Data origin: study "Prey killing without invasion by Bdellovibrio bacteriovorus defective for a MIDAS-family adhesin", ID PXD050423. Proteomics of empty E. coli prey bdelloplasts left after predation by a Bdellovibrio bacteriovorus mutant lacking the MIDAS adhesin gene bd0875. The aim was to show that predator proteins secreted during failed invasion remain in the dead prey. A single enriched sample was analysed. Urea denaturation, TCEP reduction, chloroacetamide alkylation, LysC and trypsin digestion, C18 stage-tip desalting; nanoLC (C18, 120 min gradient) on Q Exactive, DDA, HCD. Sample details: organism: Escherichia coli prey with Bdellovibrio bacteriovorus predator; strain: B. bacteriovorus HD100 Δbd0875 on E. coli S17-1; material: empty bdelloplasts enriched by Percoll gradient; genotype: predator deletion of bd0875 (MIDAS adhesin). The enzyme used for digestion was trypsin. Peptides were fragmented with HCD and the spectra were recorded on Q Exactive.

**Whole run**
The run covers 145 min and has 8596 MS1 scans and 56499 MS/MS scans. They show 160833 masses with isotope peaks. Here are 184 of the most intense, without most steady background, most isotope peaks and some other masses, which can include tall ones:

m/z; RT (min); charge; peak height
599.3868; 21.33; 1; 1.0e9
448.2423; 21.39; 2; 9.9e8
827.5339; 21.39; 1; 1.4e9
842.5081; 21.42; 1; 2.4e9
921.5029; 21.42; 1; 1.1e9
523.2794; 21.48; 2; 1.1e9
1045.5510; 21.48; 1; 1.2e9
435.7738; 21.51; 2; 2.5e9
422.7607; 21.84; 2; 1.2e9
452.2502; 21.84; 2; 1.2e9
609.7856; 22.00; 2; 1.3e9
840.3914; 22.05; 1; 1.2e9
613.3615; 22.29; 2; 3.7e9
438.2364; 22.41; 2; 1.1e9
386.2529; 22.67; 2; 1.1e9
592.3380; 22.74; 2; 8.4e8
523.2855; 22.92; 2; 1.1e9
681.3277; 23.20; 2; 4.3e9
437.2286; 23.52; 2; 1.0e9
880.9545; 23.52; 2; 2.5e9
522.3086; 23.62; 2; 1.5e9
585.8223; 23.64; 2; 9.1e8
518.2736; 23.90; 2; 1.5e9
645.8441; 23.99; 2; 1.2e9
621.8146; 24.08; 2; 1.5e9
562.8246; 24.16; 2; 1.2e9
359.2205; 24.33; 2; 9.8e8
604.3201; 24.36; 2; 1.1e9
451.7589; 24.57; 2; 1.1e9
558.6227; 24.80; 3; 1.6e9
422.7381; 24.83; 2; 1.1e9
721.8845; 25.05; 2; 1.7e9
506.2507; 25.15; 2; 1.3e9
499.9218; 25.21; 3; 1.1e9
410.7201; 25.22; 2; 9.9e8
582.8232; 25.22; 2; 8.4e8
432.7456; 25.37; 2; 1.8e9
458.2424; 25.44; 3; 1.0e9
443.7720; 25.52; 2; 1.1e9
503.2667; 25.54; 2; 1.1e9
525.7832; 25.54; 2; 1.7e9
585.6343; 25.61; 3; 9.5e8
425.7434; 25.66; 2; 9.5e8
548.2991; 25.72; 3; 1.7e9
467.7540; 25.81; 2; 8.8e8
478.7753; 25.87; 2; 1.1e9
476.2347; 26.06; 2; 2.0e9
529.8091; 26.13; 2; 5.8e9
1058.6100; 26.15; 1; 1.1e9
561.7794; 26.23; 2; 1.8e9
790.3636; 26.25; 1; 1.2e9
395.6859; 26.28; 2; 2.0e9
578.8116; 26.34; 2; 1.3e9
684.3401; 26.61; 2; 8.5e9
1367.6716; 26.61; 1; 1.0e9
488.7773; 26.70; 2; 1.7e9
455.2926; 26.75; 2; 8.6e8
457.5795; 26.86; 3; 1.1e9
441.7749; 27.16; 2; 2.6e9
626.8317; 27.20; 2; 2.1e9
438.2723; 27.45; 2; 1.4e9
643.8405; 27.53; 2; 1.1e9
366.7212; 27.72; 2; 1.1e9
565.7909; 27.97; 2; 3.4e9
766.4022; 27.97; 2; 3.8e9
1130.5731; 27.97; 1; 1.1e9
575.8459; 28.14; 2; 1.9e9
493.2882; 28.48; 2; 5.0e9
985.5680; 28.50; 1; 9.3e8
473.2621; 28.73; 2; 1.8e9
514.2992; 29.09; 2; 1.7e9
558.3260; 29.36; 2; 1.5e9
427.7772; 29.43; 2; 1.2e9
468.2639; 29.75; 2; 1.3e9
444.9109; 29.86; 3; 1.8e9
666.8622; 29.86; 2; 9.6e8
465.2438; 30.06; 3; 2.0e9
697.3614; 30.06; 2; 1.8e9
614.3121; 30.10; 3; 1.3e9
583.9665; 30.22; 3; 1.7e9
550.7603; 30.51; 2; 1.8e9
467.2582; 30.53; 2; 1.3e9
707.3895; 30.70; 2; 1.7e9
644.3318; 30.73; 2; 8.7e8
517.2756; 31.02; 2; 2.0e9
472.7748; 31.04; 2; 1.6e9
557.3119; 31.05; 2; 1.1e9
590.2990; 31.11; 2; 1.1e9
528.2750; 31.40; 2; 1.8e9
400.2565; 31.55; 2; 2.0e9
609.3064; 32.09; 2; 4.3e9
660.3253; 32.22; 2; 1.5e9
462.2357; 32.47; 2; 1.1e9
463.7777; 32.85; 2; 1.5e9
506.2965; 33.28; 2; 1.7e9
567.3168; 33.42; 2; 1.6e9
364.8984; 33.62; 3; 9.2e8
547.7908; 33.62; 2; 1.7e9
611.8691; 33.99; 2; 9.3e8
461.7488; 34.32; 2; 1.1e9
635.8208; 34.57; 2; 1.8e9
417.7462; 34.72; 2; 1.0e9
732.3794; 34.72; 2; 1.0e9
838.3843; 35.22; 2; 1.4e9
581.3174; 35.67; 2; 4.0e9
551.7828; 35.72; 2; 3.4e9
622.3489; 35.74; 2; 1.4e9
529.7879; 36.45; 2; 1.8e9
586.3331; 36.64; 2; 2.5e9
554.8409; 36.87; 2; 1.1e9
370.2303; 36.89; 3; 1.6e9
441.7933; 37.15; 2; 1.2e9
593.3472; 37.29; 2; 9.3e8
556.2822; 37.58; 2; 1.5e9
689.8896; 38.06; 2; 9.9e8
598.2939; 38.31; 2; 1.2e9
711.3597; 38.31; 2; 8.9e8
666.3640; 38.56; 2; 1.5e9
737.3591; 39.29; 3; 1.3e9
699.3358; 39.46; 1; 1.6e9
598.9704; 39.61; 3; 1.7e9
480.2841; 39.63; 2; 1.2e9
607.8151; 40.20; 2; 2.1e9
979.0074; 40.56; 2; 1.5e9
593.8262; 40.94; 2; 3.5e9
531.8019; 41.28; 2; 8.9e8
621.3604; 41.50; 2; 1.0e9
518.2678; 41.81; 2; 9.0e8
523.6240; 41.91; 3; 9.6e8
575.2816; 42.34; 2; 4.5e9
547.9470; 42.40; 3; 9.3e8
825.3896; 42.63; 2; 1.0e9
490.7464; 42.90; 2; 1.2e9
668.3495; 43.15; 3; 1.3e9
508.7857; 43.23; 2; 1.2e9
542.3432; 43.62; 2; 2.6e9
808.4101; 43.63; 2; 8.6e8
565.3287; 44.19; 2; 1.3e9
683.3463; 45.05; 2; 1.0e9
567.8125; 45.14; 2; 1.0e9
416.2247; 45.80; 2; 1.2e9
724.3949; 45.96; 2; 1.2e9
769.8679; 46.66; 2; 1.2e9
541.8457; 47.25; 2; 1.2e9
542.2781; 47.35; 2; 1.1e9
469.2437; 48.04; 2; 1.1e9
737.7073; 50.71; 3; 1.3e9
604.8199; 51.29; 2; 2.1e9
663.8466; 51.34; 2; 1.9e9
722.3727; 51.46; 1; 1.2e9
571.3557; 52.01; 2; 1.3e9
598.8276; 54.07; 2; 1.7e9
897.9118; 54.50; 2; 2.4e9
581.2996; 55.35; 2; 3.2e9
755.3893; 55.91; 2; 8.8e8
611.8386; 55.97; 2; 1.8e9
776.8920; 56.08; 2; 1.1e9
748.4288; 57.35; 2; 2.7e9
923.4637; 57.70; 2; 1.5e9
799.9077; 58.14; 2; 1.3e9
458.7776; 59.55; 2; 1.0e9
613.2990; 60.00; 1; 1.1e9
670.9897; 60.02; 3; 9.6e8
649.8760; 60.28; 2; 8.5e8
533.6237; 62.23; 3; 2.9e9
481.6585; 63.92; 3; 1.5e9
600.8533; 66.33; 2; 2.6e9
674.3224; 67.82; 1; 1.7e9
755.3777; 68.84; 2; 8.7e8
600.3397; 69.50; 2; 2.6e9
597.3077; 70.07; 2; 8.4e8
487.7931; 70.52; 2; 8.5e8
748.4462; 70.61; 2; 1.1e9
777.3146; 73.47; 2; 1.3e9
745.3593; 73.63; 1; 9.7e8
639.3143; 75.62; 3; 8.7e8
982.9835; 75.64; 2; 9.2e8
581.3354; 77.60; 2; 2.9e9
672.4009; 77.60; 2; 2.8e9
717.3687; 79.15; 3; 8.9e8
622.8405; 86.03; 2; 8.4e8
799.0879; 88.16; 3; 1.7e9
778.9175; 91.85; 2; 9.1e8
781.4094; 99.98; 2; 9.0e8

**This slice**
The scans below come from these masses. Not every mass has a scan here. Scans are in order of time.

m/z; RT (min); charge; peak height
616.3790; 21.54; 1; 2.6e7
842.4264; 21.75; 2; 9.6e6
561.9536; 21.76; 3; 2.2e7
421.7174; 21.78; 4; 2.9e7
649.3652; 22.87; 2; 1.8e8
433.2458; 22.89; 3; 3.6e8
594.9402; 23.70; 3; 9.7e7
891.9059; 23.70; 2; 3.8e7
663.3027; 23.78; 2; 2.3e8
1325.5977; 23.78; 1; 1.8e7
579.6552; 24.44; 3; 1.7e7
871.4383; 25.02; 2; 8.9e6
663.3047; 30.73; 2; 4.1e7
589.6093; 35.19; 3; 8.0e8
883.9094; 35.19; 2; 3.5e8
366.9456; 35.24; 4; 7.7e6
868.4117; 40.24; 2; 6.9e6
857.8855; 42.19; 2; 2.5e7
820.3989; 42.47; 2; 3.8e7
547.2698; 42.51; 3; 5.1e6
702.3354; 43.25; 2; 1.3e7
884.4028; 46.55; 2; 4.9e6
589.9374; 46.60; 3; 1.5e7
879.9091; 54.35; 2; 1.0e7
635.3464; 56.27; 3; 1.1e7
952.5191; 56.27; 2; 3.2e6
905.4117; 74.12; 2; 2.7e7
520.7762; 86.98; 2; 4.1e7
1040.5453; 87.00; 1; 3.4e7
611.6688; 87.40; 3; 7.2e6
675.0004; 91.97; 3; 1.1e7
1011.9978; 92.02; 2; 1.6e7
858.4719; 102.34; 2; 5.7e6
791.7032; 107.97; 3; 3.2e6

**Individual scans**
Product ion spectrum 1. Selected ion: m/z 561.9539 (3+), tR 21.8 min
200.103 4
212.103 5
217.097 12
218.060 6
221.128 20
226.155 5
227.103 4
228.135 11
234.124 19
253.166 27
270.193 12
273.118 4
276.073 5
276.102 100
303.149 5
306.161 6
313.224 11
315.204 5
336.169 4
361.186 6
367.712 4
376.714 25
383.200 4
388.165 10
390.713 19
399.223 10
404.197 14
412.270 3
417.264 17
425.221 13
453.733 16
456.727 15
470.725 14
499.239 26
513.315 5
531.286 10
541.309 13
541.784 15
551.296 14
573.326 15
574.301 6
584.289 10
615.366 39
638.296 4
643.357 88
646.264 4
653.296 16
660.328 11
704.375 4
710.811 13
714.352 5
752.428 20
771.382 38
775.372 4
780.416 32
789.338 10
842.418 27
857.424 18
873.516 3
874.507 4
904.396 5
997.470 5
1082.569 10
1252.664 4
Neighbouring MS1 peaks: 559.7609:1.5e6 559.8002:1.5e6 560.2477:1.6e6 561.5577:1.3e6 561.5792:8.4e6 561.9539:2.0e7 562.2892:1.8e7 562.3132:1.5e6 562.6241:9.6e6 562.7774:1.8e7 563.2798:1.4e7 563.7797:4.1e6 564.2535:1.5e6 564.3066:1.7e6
Best candidate: IRFPEHC[Carbamidomethyl]GIGIKPC[Carbamidomethyl], probability 0.99
Peak identities: 218.060 (int. C[Carbamidomethyl]G); 226.155 (int. KP); 227.103 (int. PE); 228.135 (int. GIG); 253.166 (b2-NH3); 270.193 (b2); 276.102 (y2); 388.165 (int. C[Carbamidomethyl]GIG); 390.713 (b6²⁺); 404.197 (y3); 417.264 (b3); 470.725 (b7²⁺); 499.239 (b8²⁺); 574.301 (y5); 584.289 (b10²⁺); 615.366 (a5); 643.357 (b5); 780.416 (b6); 997.470 (b8)

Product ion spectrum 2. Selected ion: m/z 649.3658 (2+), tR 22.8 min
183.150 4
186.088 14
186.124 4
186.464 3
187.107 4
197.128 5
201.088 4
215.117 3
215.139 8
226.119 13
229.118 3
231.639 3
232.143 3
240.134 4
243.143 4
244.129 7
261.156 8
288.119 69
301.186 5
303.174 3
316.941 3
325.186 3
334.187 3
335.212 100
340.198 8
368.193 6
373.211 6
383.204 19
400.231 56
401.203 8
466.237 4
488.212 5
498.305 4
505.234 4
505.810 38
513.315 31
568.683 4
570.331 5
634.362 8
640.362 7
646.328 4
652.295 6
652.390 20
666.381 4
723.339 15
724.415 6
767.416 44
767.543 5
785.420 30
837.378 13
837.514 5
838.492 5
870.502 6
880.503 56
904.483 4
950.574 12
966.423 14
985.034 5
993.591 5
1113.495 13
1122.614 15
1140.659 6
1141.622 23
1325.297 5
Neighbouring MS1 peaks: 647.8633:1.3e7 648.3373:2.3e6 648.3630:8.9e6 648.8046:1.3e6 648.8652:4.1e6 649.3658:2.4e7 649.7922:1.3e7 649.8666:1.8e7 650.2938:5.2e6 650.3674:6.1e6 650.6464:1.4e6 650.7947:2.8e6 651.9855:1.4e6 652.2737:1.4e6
Best candidate: SAEILDRIPAGR, probability 0.99
Peak identities: 201.088 (int. AE); 215.117 (y2-NH3); 226.119 (int. PAG); 229.118 (int. LD); 232.143 (y2); 288.119 (b3); 335.212 (y6²⁺); 373.211 (a4); 383.204 (y4-NH3); 400.231 (y4); 401.203 (b4); 498.305 (int. ILDR); 505.810 (y9²⁺); 513.315 (y5); 570.331 (y10²⁺); 640.362 (precursor-H2O²⁺); 652.390 (y6-NH3); 785.420 (b7); 993.591 (y9-NH3)
Probable second peptide in the scan: GQFENAFNSER, 2+, precursor 649.79. Ions: 186.088 (b2); 505.234 (y4); 723.339 (y6); 966.423 (y8); 1113.495 (y9)

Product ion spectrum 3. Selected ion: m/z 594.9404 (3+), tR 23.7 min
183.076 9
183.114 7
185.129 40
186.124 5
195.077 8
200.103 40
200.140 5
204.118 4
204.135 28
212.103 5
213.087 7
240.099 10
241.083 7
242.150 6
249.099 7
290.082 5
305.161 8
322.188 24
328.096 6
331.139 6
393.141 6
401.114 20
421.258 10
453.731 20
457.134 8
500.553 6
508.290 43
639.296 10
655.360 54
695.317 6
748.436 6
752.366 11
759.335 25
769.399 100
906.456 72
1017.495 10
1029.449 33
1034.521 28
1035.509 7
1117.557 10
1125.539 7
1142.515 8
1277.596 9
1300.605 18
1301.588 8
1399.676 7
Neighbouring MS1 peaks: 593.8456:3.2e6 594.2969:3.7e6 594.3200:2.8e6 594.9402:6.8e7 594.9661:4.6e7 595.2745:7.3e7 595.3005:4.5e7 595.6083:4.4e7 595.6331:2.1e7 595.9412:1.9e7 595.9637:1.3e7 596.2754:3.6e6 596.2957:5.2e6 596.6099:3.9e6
Best candidate: ALQEC[Carbamidomethyl]M[Oxidation]QHNFSVFR, probability 0.99
Peak identities: 185.129 (b2); 242.150 (int. LQ); 290.082 (int. EC[Carbamidomethyl]); 305.161 (y2-NH3); 322.188 (y2); 421.258 (y3); 453.731 (y7²⁺); 508.290 (y4); 655.360 (y5); 769.399 (y6); 906.456 (y7); 1017.495 (y8-NH3); 1034.521 (y8); 1117.557 (y9-CH4SO); 1277.596 (y10-CH4SO)

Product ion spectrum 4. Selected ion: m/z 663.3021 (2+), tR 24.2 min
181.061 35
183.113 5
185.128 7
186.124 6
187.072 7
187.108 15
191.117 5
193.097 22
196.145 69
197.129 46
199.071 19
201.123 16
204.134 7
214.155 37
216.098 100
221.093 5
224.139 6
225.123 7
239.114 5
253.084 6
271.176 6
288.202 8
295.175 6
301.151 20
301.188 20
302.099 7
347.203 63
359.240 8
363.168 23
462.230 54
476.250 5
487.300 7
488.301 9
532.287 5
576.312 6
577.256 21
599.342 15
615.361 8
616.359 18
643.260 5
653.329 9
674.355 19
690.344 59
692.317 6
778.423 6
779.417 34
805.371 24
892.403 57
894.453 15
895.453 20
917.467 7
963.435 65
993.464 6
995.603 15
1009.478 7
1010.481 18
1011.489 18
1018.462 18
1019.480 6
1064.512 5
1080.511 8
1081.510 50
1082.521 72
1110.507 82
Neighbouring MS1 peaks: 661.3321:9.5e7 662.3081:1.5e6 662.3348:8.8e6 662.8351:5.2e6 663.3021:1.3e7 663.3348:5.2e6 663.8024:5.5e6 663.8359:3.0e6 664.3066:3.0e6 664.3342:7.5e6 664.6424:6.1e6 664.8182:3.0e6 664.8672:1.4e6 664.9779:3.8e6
Best candidate: SQFASDLDDATR, probability 0.99
Peak identities: 187.072 (int. DA); 199.071 (b2-NH3); 216.098 (b2); 302.099 (int. DDA); 347.203 (y3); 363.168 (b3); 462.230 (y4); 577.256 (y5); 690.344 (y6); 805.371 (y7); 892.403 (y8); 963.435 (y9); 1110.507 (y10)

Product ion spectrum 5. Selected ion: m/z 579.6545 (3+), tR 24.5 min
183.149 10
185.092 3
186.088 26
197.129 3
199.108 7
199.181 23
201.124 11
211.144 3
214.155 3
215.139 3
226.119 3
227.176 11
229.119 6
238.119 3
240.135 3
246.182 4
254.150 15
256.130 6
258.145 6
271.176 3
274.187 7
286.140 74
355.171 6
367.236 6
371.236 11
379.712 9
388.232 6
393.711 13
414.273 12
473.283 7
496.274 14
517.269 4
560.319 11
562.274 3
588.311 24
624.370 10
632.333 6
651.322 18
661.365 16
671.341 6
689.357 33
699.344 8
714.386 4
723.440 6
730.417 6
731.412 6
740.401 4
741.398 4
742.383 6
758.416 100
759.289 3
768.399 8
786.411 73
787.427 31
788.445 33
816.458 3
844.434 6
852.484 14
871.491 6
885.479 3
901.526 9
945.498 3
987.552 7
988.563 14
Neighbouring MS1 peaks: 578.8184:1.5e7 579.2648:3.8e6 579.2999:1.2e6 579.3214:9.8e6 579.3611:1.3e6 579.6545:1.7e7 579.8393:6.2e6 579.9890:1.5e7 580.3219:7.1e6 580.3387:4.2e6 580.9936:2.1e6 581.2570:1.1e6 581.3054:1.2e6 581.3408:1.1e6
Best candidate: VEKPGVLEVPTAENVR, probability 0.98
Peak identities: 201.124 (a2); 229.119 (b2); 254.150 (int. PGV); 274.187 (y2); 367.236 (int. PGVL); 388.232 (y3); 393.711 (y7²⁺); 517.269 (y4); 588.311 (y5); 671.341 (y6-H2O); 689.357 (y6); 723.440 (b7); 768.399 (y7-H2O); 786.411 (y7); 852.484 (b8); 885.479 (y8)
Probable second peptide in the scan: LGDLPTSGQIR, 2+, precursor 578.82. Ions: 286.140 (b3); 473.283 (y4); 496.274 (b5); 560.319 (y5); 661.365 (y6); 758.416 (y7)

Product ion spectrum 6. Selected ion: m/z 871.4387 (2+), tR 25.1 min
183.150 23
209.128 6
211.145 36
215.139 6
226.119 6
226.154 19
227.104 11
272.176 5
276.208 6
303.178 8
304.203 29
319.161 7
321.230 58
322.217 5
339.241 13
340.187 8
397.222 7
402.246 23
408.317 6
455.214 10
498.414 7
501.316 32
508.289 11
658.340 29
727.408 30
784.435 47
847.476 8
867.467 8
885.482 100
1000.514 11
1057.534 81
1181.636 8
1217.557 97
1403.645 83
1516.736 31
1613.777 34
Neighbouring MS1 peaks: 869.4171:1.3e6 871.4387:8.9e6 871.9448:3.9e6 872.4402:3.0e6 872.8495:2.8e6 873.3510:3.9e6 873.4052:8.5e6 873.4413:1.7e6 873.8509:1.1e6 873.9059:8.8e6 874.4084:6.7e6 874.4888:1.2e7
Best candidate: KPLWC[Carbamidomethyl]GDTGPEVVQR, probability 0.99
Peak identities: 183.150 (int. PL-CO); 209.128 (b2-NH3); 211.145 (int. PL); 226.154 (b2); 227.104 (int. PE); 303.178 (y2); 321.230 (b3-H2O); 322.217 (b3-NH3); 339.241 (b3); 397.222 (int. PLW); 402.246 (y3); 501.316 (y4); 508.289 (b4-NH3); 727.408 (y6); 784.435 (y7); 867.467 (y8-H2O); 885.482 (y8); 1000.514 (y9); 1057.534 (y10); 1217.557 (y11); 1403.645 (y12); 1516.736 (y13); 1613.777 (y14)

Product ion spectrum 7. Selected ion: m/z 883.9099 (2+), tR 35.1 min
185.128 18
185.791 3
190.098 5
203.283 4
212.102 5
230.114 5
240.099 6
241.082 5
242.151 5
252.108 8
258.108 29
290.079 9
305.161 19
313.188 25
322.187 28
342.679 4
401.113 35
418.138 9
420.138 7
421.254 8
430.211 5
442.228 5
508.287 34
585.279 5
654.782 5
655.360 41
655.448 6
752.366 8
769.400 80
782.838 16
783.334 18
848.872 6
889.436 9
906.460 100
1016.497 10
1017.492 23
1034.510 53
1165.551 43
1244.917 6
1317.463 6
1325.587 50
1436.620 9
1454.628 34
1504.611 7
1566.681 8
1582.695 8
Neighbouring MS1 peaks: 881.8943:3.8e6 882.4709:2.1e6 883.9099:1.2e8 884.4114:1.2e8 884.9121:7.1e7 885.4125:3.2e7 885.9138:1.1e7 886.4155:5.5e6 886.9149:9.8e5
Compared with scan 3, the neutral mass is about 15.99 Da lighter. Shared peaks include scan 3's b2, y2, y3, y4, y5, y6, y7 and y8.
Best candidate: ALQEC[Carbamidomethyl]MQHNFSVFR, probability 0.99
Peak identities: 185.128 (b2); 230.114 (int. QE-CO); 240.099 (int. QE-H2O); 242.151 (int. LQ); 252.108 (int. HN); 258.108 (int. QE); 290.079 (int. EC[Carbamidomethyl]); 305.161 (y2-NH3); 313.188 (b3); 322.187 (y2); 418.138 (int. QEC[Carbamidomethyl]); 420.138 (int. C[Carbamidomethyl]MQ); 421.254 (y3); 442.228 (b4); 508.287 (y4); 654.782 (y10-NH3²⁺); 655.360 (y5); 752.366 (y6-NH3); 769.400 (y6); 782.838 (y12-H2O²⁺); 783.334 (y12-NH3²⁺); 889.436 (y7-NH3); 906.460 (y7); 1016.497 (y8-H2O); 1017.492 (y8-NH3); 1034.510 (y8); 1165.551 (y9); 1325.587 (y10); 1436.620 (y11-H2O); 1454.628 (y11); 1582.695 (y12)

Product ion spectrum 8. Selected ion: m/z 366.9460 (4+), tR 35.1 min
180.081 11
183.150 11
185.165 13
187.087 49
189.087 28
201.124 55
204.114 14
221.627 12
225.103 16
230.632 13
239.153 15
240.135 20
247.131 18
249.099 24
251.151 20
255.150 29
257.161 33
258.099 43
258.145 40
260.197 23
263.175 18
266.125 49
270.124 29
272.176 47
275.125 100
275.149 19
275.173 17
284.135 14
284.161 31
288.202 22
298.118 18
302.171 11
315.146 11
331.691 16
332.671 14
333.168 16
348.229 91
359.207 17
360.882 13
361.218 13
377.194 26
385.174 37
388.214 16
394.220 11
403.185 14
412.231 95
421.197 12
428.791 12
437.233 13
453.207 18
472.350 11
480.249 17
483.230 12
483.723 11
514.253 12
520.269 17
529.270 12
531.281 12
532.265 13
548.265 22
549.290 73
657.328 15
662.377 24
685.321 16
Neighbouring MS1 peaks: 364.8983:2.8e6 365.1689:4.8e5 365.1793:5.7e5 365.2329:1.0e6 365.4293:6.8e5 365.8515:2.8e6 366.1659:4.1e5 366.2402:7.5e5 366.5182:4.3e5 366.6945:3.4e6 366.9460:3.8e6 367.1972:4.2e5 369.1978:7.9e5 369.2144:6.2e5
Best candidate: TSIWQWIHHQK with an M+1 precursor, probability 0.99
Peak identities: 189.087 (b2); 257.161 (y2-H2O); 258.145 (y2-NH3); 275.149 (y4²⁺); 275.173 (y2); 284.161 (b3-H2O); 302.171 (b3); 331.691 (y5²⁺); 394.220 (y3-H2O); 403.185 (int. HHQ); 412.231 (y3); 437.233 (int. WIH); 480.249 (y7-NH3²⁺); 531.281 (y4-H2O); 532.265 (y4-NH3); 549.290 (y4); 662.377 (y5)

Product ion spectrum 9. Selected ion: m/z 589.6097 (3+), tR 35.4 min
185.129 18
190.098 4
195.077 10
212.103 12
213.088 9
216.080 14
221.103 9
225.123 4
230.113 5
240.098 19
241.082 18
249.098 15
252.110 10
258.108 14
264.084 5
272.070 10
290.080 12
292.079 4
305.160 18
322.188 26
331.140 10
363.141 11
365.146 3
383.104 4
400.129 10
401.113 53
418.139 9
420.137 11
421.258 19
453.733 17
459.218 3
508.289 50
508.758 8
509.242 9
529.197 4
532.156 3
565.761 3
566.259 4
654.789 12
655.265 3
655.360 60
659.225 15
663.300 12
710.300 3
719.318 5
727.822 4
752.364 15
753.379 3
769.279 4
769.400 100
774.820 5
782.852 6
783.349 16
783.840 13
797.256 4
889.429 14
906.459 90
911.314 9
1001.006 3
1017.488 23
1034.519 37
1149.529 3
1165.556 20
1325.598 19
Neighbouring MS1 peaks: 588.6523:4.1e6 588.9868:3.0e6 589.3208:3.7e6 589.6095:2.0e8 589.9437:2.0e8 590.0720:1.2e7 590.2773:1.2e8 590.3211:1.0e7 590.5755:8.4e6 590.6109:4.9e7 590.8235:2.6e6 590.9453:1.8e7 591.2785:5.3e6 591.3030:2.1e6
The same neutral mass as scan 7, at another charge and at about the same time. Recurring here: scan 7's y3, y4, y5, y6, y7, y8, y9 and y10.
Best candidate: ALQEC[Carbamidomethyl]MQHNFSVFR, probability 0.99
Peak identities: 185.129 (b2); 230.113 (int. QE-CO); 240.098 (int. QE-H2O); 252.110 (int. HN); 258.108 (int. QE); 264.084 (int. C[Carbamidomethyl]M-CO); 272.070 (int. EC[Carbamidomethyl]-H2O); 290.080 (int. EC[Carbamidomethyl]); 292.079 (int. C[Carbamidomethyl]M); 305.160 (y2-NH3); 322.188 (y2); 400.129 (int. QEC[Carbamidomethyl]-H2O); 418.139 (int. QEC[Carbamidomethyl]); 420.137 (int. C[Carbamidomethyl]MQ); 421.258 (y3); 453.733 (y7²⁺); 508.289 (y4); 508.758 (y8-H2O²⁺); 654.789 (y10-NH3²⁺); 655.360 (y5); 663.300 (y10²⁺); 727.822 (y11²⁺); 769.400 (y6); 782.852 (y12-H2O²⁺); 889.429 (y7-NH3); 906.459 (y7); 1017.488 (y8-NH3); 1034.519 (y8); 1165.556 (y9); 1325.598 (y10)

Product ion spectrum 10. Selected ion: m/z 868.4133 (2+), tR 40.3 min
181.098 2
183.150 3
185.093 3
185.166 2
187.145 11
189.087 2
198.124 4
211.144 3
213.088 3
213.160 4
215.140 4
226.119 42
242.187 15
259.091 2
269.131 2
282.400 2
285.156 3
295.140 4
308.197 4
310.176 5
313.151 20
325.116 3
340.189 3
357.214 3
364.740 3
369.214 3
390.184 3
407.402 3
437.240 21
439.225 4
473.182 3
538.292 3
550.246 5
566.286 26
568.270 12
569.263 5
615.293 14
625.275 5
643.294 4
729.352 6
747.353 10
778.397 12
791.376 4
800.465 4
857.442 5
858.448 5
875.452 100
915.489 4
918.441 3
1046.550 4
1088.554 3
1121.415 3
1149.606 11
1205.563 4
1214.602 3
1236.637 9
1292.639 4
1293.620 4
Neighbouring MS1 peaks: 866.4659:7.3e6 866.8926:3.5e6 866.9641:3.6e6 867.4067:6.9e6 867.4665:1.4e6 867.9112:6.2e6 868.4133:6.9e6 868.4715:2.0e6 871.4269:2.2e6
Best candidate: DTPQSC[Carbamidomethyl]GLPPIEEYK with an M+2 precursor, probability 0.99
Peak identities: 189.087 (a2); 295.140 (int. PQS-H2O); 308.197 (int. LPP); 310.176 (y2); 313.151 (int. PQS); 340.189 (int. PIE); 437.240 (int. PPIE); 439.225 (y3); 473.182 (int. PQSC[Carbamidomethyl]); 550.246 (y4-H2O); 566.286 (int. PPIEE); 568.270 (y4); 778.397 (y6); 857.442 (y7-H2O); 858.448 (y7-H2O isotope); 875.452 (y7); 1205.563 (y10); 1292.639 (y11)

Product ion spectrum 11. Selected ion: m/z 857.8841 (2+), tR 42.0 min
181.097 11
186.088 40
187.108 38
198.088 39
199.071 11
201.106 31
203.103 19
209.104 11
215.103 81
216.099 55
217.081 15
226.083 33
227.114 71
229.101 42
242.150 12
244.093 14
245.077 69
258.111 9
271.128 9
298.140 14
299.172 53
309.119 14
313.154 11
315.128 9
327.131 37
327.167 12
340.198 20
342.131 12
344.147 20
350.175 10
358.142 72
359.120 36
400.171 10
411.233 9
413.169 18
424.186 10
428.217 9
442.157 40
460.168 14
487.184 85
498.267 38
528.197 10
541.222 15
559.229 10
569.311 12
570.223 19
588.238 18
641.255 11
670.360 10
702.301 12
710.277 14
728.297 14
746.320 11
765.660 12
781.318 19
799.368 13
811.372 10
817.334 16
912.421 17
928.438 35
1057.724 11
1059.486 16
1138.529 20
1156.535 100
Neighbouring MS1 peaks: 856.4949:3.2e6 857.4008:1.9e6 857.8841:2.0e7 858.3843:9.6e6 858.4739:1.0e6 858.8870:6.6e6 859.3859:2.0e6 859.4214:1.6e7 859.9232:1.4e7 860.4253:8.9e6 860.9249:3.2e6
Best candidate: VDENTPMEETASALAH, probability 0.99
Peak identities: 187.108 (a2); 209.104 (y2-H2O); 215.103 (b2); 227.114 (y2); 313.154 (int. NTP); 340.198 (y3); 344.147 (b3); 358.142 (int. PME); 359.120 (int. DEN); 411.233 (y4); 460.168 (int. DENT); 487.184 (int. PMEE); 498.267 (y5); 541.222 (b5-H2O); 559.229 (b5); 569.311 (y6); 588.238 (int. PMEET); 670.360 (y7); 928.438 (y9); 1059.486 (y10); 1138.529 (y11-H2O); 1156.535 (y11)

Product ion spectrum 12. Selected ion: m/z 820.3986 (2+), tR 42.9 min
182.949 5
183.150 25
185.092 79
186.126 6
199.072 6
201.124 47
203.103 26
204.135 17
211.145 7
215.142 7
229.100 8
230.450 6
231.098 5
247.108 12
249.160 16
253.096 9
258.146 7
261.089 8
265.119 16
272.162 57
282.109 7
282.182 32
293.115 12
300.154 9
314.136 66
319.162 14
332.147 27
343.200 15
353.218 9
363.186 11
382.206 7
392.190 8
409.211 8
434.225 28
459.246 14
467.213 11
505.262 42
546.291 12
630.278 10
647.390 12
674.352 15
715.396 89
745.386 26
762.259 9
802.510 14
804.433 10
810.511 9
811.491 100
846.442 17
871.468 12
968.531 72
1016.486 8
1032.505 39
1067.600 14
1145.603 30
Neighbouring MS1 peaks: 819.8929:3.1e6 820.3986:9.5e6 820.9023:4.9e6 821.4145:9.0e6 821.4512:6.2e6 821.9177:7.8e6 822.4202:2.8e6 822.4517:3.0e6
Best candidate: TTEYIDAMPIAASEK, probability 0.99
Peak identities: 183.150 (int. PI-CO); 185.092 (b2-H2O); 203.103 (b2); 211.145 (int. PI); 229.100 (int. MP); 231.098 (int. TE); 258.146 (y2-H2O); 265.119 (int. EY-CO); 282.182 (int. PIA); 293.115 (int. EY); 300.154 (int. IDA); 314.136 (b3-H2O); 332.147 (b3); 343.200 (int. IAAS); 353.218 (int. PIAA); 363.186 (y3); 434.225 (y4); 459.246 (y9²⁺); 505.262 (y5); 715.396 (y7); 846.442 (y8); 1032.505 (y10); 1145.603 (y11)

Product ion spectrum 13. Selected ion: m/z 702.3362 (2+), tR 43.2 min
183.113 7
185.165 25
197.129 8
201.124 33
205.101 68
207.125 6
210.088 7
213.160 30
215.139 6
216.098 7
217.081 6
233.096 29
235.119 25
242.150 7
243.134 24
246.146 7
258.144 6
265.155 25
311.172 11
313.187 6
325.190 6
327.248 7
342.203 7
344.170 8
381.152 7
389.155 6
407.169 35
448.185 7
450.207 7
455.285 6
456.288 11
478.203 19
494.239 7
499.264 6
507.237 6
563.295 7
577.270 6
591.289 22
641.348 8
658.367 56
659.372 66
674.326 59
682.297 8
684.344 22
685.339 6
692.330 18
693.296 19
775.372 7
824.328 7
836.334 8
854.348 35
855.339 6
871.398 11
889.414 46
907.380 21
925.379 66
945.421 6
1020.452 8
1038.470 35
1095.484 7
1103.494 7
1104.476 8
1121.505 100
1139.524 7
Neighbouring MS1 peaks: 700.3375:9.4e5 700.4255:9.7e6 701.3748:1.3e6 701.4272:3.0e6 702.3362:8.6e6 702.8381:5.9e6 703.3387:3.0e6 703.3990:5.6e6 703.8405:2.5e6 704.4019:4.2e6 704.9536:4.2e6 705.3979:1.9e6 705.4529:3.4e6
Best candidate: TMNTPHGDAITVF, probability 0.99
Peak identities: 205.101 (a2); 233.096 (b2); 265.155 (y2); 381.152 (int. HGDA); 407.169 (int. PHGD); 448.185 (b4); 450.207 (int. NTPH); 478.203 (int. PHGDA); 591.289 (int. PHGDAI); 682.297 (b6); 836.334 (b8-H2O); 854.348 (b8); 907.380 (b9-H2O); 925.379 (b9); 1020.452 (b10-H2O); 1038.470 (b10); 1121.505 (b11-H2O); 1139.524 (b11)

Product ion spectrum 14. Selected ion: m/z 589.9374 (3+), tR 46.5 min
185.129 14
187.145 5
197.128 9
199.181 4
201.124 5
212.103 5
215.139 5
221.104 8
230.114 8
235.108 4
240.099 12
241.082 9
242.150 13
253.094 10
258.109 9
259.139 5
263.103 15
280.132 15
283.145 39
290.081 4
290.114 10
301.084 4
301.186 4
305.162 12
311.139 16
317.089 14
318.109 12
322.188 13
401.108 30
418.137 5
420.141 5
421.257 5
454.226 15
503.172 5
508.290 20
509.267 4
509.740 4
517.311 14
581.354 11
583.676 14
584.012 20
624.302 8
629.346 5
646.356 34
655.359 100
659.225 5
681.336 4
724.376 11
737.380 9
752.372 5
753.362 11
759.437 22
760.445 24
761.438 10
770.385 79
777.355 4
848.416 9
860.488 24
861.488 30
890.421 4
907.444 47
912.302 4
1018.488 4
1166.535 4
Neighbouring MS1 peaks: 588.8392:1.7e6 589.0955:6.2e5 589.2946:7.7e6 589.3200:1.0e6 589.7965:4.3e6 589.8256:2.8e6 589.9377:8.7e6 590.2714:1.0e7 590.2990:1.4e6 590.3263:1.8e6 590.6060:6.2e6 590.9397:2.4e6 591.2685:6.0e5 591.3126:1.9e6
Relative to scan 9, this peptide measures about 0.98 Da heavier. Recurring here: that scan's b2, y2, y3, y4 and y5. Moved by the same mass, divided by the ion's charge: scan 9's y6 to 770.385, y7 to 907.444, y7²⁺ to 454.226, y9 to 1166.535.
Best candidate: ALQEC[Carbamidomethyl]MQHN[Deamidated]FSVFR, probability 0.99
Peak identities: 185.129 (b2); 305.162 (y2-NH3); 322.188 (y2); 418.137 (int. QEC[Carbamidomethyl]); 420.141 (int. C[Carbamidomethyl]MQ); 421.257 (y3); 454.226 (y7²⁺); 508.290 (y4); 509.740 (y8-NH3²⁺); 655.359 (y5); 752.372 (y6-H2O); 753.362 (y6-NH3); 770.385 (y6); 890.421 (y7-NH3); 907.444 (y7); 1166.535 (y9)

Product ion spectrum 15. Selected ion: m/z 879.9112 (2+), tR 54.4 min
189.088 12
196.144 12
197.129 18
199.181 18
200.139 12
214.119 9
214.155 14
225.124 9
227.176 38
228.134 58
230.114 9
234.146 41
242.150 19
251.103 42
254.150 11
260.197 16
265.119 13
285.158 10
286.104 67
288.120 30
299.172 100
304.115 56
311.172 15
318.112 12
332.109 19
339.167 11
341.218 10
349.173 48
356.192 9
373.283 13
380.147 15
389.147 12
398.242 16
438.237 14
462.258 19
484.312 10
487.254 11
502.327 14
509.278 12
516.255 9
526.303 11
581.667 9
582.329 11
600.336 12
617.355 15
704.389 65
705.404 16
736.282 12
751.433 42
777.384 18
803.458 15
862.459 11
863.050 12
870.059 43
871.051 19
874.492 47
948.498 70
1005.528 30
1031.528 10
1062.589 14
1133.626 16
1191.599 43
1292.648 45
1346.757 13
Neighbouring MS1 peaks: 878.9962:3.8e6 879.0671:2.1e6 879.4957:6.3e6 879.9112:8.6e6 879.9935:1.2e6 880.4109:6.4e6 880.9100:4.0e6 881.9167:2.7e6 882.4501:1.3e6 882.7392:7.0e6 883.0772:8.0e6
Best candidate: STDYTGEMAVSDEILK, probability 0.99
Peak identities: 189.088 (b2); 260.197 (y2); 286.104 (b3-H2O); 288.120 (int. TGE); 304.115 (b3); 318.112 (int. GEM); 332.109 (int. SDE); 373.283 (y3); 380.147 (int. TDY); 484.312 (y4-H2O); 502.327 (y4); 617.355 (y5); 704.389 (y6); 736.282 (b7-H2O); 803.458 (y7); 874.492 (y8); 1005.528 (y9); 1191.599 (y11); 1292.648 (y12)

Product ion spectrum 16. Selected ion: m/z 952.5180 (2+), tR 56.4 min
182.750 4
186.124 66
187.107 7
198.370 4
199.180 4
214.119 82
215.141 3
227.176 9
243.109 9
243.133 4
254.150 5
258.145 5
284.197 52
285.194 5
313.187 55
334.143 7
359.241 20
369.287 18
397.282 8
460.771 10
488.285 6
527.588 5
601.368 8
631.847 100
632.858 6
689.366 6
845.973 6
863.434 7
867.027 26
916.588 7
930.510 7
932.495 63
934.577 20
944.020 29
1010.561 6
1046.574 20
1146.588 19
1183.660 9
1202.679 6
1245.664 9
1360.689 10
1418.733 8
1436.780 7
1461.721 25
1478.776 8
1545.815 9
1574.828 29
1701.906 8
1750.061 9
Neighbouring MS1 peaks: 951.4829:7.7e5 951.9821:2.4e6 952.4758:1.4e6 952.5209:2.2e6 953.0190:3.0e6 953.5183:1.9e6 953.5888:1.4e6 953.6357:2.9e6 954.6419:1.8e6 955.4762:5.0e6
Best candidate: NVVITDVNEYRLELAR, probability 0.99
Peak identities: 186.124 (a2); 214.119 (b2); 215.141 (int. IT); 243.133 (int. LE); 285.194 (a3); 313.187 (b3); 359.241 (y3); 488.285 (y4); 601.368 (y5); 631.847 (y10²⁺); 689.366 (y11²⁺); 845.973 (y14²⁺); 944.020 (precursor-NH3²⁺); 1146.588 (y9-NH3); 1245.664 (y10-NH3); 1360.689 (y11-NH3); 1461.721 (y12-NH3); 1478.776 (y12); 1545.815 (b13); 1574.828 (y13-NH3)

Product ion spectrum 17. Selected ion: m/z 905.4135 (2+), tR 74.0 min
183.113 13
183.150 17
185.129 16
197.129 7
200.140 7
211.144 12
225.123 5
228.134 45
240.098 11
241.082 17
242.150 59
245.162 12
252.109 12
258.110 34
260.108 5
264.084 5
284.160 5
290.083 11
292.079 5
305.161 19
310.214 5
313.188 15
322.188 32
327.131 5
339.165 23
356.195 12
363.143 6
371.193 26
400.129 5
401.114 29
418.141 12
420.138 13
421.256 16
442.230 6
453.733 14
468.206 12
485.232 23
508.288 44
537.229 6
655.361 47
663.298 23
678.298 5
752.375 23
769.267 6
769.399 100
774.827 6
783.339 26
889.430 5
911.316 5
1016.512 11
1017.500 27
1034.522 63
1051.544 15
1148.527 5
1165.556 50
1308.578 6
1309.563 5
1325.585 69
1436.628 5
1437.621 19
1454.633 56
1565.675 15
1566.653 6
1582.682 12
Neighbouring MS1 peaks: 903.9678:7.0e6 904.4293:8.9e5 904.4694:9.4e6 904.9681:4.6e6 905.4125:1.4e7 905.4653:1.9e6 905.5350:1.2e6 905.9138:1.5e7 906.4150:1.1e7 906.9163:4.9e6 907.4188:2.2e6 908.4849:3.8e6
Relative to scan 9, this peptide measures about 43.01 Da heavier. Shared peaks include that scan's y4, y5, y6, y7²⁺, y8, y9, y10 and y10²⁺. Moved by the same mass: that scan's b2 to 228.134.
Best candidate: [Carbamyl]-ALQEC[Carbamidomethyl]MQHNFSVFR, probability 0.85
Peak identities: 200.140 (a2); 228.134 (b2); 240.098 (int. QE-H2O); 242.150 (int. LQ); 252.109 (int. HN); 258.110 (int. QE); 260.108 (int. MQ); 264.084 (int. C[Carbamidomethyl]M-CO); 292.079 (int. C[Carbamidomethyl]M); 305.161 (y2-NH3); 322.188 (y2); 339.165 (b3-NH3); 356.195 (b3); 371.193 (int. LQE); 400.129 (int. QEC[Carbamidomethyl]-H2O); 418.141 (int. QEC[Carbamidomethyl]); 420.138 (int. C[Carbamidomethyl]MQ); 421.256 (y3); 453.733 (y7²⁺); 468.206 (b4-NH3); 485.232 (b4); 508.288 (y4); 655.361 (y5); 663.298 (y10²⁺); 752.375 (y6-NH3); 769.399 (y6); 783.339 (y12-NH3²⁺); 889.430 (y7-NH3); 1016.512 (y8-H2O); 1017.500 (y8-NH3); 1034.522 (y8); 1148.527 (y9-NH3); 1165.556 (y9); 1325.585 (y10); 1436.628 (y11-H2O); 1454.633 (y11); 1565.675 (y12-NH3); 1582.682 (y12)

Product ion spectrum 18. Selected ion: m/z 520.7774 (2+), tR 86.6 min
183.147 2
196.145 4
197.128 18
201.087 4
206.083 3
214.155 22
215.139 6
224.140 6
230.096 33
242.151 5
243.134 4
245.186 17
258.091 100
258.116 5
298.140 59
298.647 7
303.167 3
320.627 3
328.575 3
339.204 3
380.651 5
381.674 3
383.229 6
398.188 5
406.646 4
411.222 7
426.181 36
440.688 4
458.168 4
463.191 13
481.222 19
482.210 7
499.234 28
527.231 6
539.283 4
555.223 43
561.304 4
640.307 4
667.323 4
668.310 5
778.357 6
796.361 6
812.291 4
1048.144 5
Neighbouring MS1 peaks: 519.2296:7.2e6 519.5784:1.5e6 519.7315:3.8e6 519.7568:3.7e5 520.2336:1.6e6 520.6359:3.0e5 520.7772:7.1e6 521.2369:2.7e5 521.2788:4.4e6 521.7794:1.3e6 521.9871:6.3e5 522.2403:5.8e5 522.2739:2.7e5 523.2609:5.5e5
Best candidate: QLPC[Carbamidomethyl]PAELL, probability 0.99
Peak identities: 214.155 (a2); 224.140 (b2-H2O); 242.151 (b2); 245.186 (y2); 298.140 (int. PAE); 339.204 (b3); 411.222 (int. PAEL); 426.181 (int. PC[Carbamidomethyl]PA); 458.168 (int. C[Carbamidomethyl]PAE); 481.222 (b4-H2O); 482.210 (b4-NH3); 499.234 (b4); 555.223 (int. PC[Carbamidomethyl]PAE); 667.323 (b6); 668.310 (int. PC[Carbamidomethyl]PAEL); 778.357 (b7-H2O); 796.361 (b7)

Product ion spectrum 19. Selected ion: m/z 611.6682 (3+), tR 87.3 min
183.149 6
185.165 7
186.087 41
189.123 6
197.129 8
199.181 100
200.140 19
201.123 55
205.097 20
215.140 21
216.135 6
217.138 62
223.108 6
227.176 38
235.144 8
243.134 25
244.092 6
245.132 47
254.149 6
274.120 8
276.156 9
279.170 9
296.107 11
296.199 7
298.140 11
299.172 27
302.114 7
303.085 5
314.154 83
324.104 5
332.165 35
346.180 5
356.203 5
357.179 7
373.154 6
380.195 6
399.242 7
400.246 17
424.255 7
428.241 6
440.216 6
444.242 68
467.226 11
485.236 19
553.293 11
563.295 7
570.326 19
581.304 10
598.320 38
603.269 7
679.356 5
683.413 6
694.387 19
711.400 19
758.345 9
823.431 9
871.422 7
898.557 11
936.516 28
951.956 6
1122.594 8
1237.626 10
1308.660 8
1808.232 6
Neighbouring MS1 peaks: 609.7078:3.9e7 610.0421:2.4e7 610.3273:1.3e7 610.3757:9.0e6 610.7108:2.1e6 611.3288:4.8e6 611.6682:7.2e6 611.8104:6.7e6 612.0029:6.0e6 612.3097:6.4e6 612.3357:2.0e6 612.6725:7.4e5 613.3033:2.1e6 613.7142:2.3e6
Best candidate: LIANIADWLELHPAEK, probability 0.99
Peak identities: 199.181 (a2); 227.176 (b2); 276.156 (y2); 298.140 (int. PAE); 299.172 (int. IAN); 373.154 (int. ADW); 380.195 (int. ELH); 444.242 (y4); 553.293 (y9-NH3²⁺); 563.295 (y5-H2O); 581.304 (y5); 683.413 (a7); 694.387 (y6); 711.400 (b7); 823.431 (y7); 936.516 (y8); 1122.594 (y9); 1237.626 (y10); 1308.660 (y11)

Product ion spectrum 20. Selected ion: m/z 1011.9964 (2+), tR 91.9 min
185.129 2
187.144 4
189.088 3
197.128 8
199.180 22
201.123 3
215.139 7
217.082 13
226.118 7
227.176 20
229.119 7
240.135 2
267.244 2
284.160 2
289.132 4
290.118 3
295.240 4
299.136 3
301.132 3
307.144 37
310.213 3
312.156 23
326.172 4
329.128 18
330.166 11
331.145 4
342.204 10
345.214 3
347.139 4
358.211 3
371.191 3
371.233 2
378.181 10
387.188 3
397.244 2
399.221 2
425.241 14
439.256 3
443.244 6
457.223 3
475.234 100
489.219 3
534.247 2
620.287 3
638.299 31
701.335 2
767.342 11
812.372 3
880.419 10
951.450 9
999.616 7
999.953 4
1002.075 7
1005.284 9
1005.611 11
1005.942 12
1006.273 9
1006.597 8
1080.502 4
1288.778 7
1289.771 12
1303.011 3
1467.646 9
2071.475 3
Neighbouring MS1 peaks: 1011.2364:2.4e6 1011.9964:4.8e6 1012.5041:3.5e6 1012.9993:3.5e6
Best candidate: LLDTLGC[Carbamidomethyl]GLEALEYPAC[Carbamidomethyl]K, probability 0.99
Peak identities: 185.129 (int. AL); 187.144 (int. TL-CO); 189.088 (int. DT-CO); 197.128 (int. TL-H2O); 199.180 (a2); 201.123 (int. LD-CO); 215.139 (int. TL); 217.082 (int. DT); 227.176 (b2); 229.119 (int. LD); 289.132 (y2-H2O); 290.118 (y2-NH3); 307.144 (y2); 312.156 (int. LDT-H2O); 329.128 (int. PAC[Carbamidomethyl]); 330.166 (int. LDT); 331.145 (int. LGC[Carbamidomethyl]); 342.204 (b3); 371.191 (int. GLEA); 378.181 (y3); 387.188 (int. DTLG); 425.241 (b4-H2O); 443.244 (b4); 457.223 (y4-H2O); 475.234 (y4); 638.299 (y5); 767.342 (y6); 880.419 (y7); 951.450 (y8); 1080.502 (y9); 1467.646 (y13)

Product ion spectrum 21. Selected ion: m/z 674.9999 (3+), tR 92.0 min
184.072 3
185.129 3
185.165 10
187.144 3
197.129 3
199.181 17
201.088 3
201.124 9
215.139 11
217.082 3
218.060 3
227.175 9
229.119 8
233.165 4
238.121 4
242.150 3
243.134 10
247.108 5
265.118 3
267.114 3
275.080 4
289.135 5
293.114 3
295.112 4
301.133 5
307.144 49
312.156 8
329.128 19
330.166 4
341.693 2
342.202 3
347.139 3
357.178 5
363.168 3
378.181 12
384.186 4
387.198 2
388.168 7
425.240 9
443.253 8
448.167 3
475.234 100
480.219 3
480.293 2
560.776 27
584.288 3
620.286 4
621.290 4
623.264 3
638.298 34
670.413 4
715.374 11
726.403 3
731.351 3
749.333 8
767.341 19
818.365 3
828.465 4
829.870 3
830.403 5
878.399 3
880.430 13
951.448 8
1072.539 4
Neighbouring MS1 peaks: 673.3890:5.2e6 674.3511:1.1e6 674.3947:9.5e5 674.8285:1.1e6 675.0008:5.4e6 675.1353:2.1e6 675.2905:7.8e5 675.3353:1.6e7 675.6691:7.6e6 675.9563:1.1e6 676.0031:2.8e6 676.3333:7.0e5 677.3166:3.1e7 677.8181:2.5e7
Same neutral mass as scan 20, in a different charge state and at about the same time. The peaks in common include scan 20's b4, y2, y3, y4, y5, y6, y7 and y8.
Best candidate: LLDTLGC[Carbamidomethyl]GLEALEYPAC[Carbamidomethyl]K, probability 0.99
Peak identities: 185.129 (int. AL); 187.144 (int. TL-CO); 197.129 (int. TL-H2O); 199.181 (a2); 201.088 (int. EA); 201.124 (int. LD-CO); 215.139 (int. TL); 217.082 (int. DT); 218.060 (int. GC[Carbamidomethyl]); 227.175 (b2); 229.119 (int. LD); 238.121 (y4²⁺); 243.134 (int. LE); 265.118 (int. EY-CO); 275.080 (int. GC[Carbamidomethyl]G); 289.135 (y2-H2O); 293.114 (int. EY); 307.144 (y2); 312.156 (int. LDT-H2O); 329.128 (int. PAC[Carbamidomethyl]); 330.166 (int. LDT); 342.202 (b3); 378.181 (y3); 388.168 (int. LGC[Carbamidomethyl]G); 425.240 (b4-H2O); 443.253 (b4); 475.234 (y4); 638.298 (y5); 749.333 (y6-H2O); 767.341 (y6); 830.403 (b8); 880.430 (y7); 951.448 (y8); 1072.539 (b10)

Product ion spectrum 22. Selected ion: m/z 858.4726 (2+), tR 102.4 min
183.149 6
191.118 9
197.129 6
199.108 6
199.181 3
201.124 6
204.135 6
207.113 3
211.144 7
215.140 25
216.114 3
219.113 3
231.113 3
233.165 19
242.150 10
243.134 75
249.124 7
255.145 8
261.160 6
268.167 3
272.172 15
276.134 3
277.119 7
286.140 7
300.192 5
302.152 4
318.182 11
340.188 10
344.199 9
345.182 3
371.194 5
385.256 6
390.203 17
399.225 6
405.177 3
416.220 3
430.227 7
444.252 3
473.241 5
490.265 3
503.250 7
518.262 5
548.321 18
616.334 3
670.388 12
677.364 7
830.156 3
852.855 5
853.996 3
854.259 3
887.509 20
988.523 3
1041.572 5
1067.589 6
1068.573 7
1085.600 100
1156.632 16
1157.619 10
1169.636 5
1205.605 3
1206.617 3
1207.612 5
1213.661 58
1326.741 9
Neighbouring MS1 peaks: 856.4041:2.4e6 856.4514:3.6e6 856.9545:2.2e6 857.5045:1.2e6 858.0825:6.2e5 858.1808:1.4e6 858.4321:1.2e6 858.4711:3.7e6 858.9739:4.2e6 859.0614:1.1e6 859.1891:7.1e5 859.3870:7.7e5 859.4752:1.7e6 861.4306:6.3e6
Best candidate: LEFIGAPTPLEYLPR, probability 0.99
Peak identities: 183.149 (int. PL-CO); 199.108 (int. PT); 211.144 (int. PL); 215.140 (a2); 233.165 (int. FI-CO); 242.150 (int. IGA); 243.134 (b2); 249.124 (int. EF-CO); 255.145 (y2-NH3); 261.160 (int. FI); 272.172 (y2); 277.119 (int. EF); 318.182 (int. FIG); 340.188 (int. PLE); 385.256 (y3); 390.203 (b3); 444.252 (y7²⁺); 503.250 (int. PLEY); 548.321 (y4); 616.334 (int. PLEYL); 677.364 (y5); 1067.589 (y9-H2O); 1068.573 (y9-NH3); 1085.600 (y9); 1156.632 (y10); 1213.661 (y11); 1326.741 (y12)

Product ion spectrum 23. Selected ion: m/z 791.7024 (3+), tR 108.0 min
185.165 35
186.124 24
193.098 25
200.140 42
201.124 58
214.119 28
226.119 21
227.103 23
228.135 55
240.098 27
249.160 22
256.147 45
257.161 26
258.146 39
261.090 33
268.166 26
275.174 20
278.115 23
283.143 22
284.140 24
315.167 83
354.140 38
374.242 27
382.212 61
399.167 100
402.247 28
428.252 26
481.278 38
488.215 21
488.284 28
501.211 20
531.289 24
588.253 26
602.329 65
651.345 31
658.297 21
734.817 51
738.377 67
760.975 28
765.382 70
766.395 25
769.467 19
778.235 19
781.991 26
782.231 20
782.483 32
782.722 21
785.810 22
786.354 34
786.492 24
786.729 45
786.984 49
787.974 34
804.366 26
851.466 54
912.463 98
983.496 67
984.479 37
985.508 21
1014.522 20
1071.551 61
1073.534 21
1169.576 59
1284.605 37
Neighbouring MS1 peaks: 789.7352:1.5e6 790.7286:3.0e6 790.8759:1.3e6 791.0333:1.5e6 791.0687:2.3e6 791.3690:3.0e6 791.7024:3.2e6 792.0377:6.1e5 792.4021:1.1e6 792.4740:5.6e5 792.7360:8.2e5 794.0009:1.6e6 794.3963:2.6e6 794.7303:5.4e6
Best candidate: QQGGFSAQPWDWAFYAEQVR with an M+2 precursor, probability 0.90
Peak identities: 240.098 (b2-NH3); 257.161 (y2-NH3); 354.140 (b4-NH3); 399.167 (int. PWD); 402.247 (y3); 501.211 (b5-NH3); 531.289 (y4); 602.329 (y5); 658.297 (b7-H2O); 786.354 (b8-H2O); 804.366 (b8); 912.463 (y7); 983.496 (y8); 1169.576 (y9); 1284.605 (y10)

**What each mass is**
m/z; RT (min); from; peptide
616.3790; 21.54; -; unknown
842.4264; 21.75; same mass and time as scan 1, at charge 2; IRFPEHC[Carbamidomethyl]GIGIKPC[Carbamidomethyl]
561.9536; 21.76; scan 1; IRFPEHC[Carbamidomethyl]GIGIKPC[Carbamidomethyl]
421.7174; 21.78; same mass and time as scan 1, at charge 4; IRFPEHC[Carbamidomethyl]GIGIKPC[Carbamidomethyl]
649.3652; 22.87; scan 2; SAEILDRIPAGR
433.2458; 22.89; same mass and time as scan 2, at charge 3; SAEILDRIPAGR
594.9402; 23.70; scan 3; ALQEC[Carbamidomethyl]M[Oxidation]QHNFSVFR
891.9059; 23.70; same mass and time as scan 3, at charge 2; ALQEC[Carbamidomethyl]M[Oxidation]QHNFSVFR
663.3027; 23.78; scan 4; SQFASDLDDATR
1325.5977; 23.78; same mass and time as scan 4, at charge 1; SQFASDLDDATR
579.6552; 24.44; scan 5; VEKPGVLEVPTAENVR
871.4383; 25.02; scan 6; KPLWC[Carbamidomethyl]GDTGPEVVQR
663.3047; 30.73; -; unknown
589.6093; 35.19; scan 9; ALQEC[Carbamidomethyl]MQHNFSVFR
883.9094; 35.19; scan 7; ALQEC[Carbamidomethyl]MQHNFSVFR
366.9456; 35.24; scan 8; TSIWQWIHHQK with an M+1 precursor
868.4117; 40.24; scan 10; DTPQSC[Carbamidomethyl]GLPPIEEYK with an M+2 precursor
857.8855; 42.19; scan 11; VDENTPMEETASALAH
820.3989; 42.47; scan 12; TTEYIDAMPIAASEK
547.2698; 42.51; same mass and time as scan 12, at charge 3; TTEYIDAMPIAASEK
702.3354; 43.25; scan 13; TMNTPHGDAITVF
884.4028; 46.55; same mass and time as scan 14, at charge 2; ALQEC[Carbamidomethyl]MQHN[Deamidated]FSVFR
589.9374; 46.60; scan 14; ALQEC[Carbamidomethyl]MQHN[Deamidated]FSVFR
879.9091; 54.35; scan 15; STDYTGEMAVSDEILK
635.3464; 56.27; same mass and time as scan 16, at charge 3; NVVITDVNEYRLELAR
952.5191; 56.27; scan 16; NVVITDVNEYRLELAR
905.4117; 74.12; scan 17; [Carbamyl]-ALQEC[Carbamidomethyl]MQHNFSVFR
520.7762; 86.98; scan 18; QLPC[Carbamidomethyl]PAELL
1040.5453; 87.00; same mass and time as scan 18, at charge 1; QLPC[Carbamidomethyl]PAELL
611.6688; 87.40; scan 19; LIANIADWLELHPAEK
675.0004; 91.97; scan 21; LLDTLGC[Carbamidomethyl]GLEALEYPAC[Carbamidomethyl]K
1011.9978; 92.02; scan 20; LLDTLGC[Carbamidomethyl]GLEALEYPAC[Carbamidomethyl]K
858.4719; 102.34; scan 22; LEFIGAPTPLEYLPR
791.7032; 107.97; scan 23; QQGGFSAQPWDWAFYAEQVR with an M+2 precursor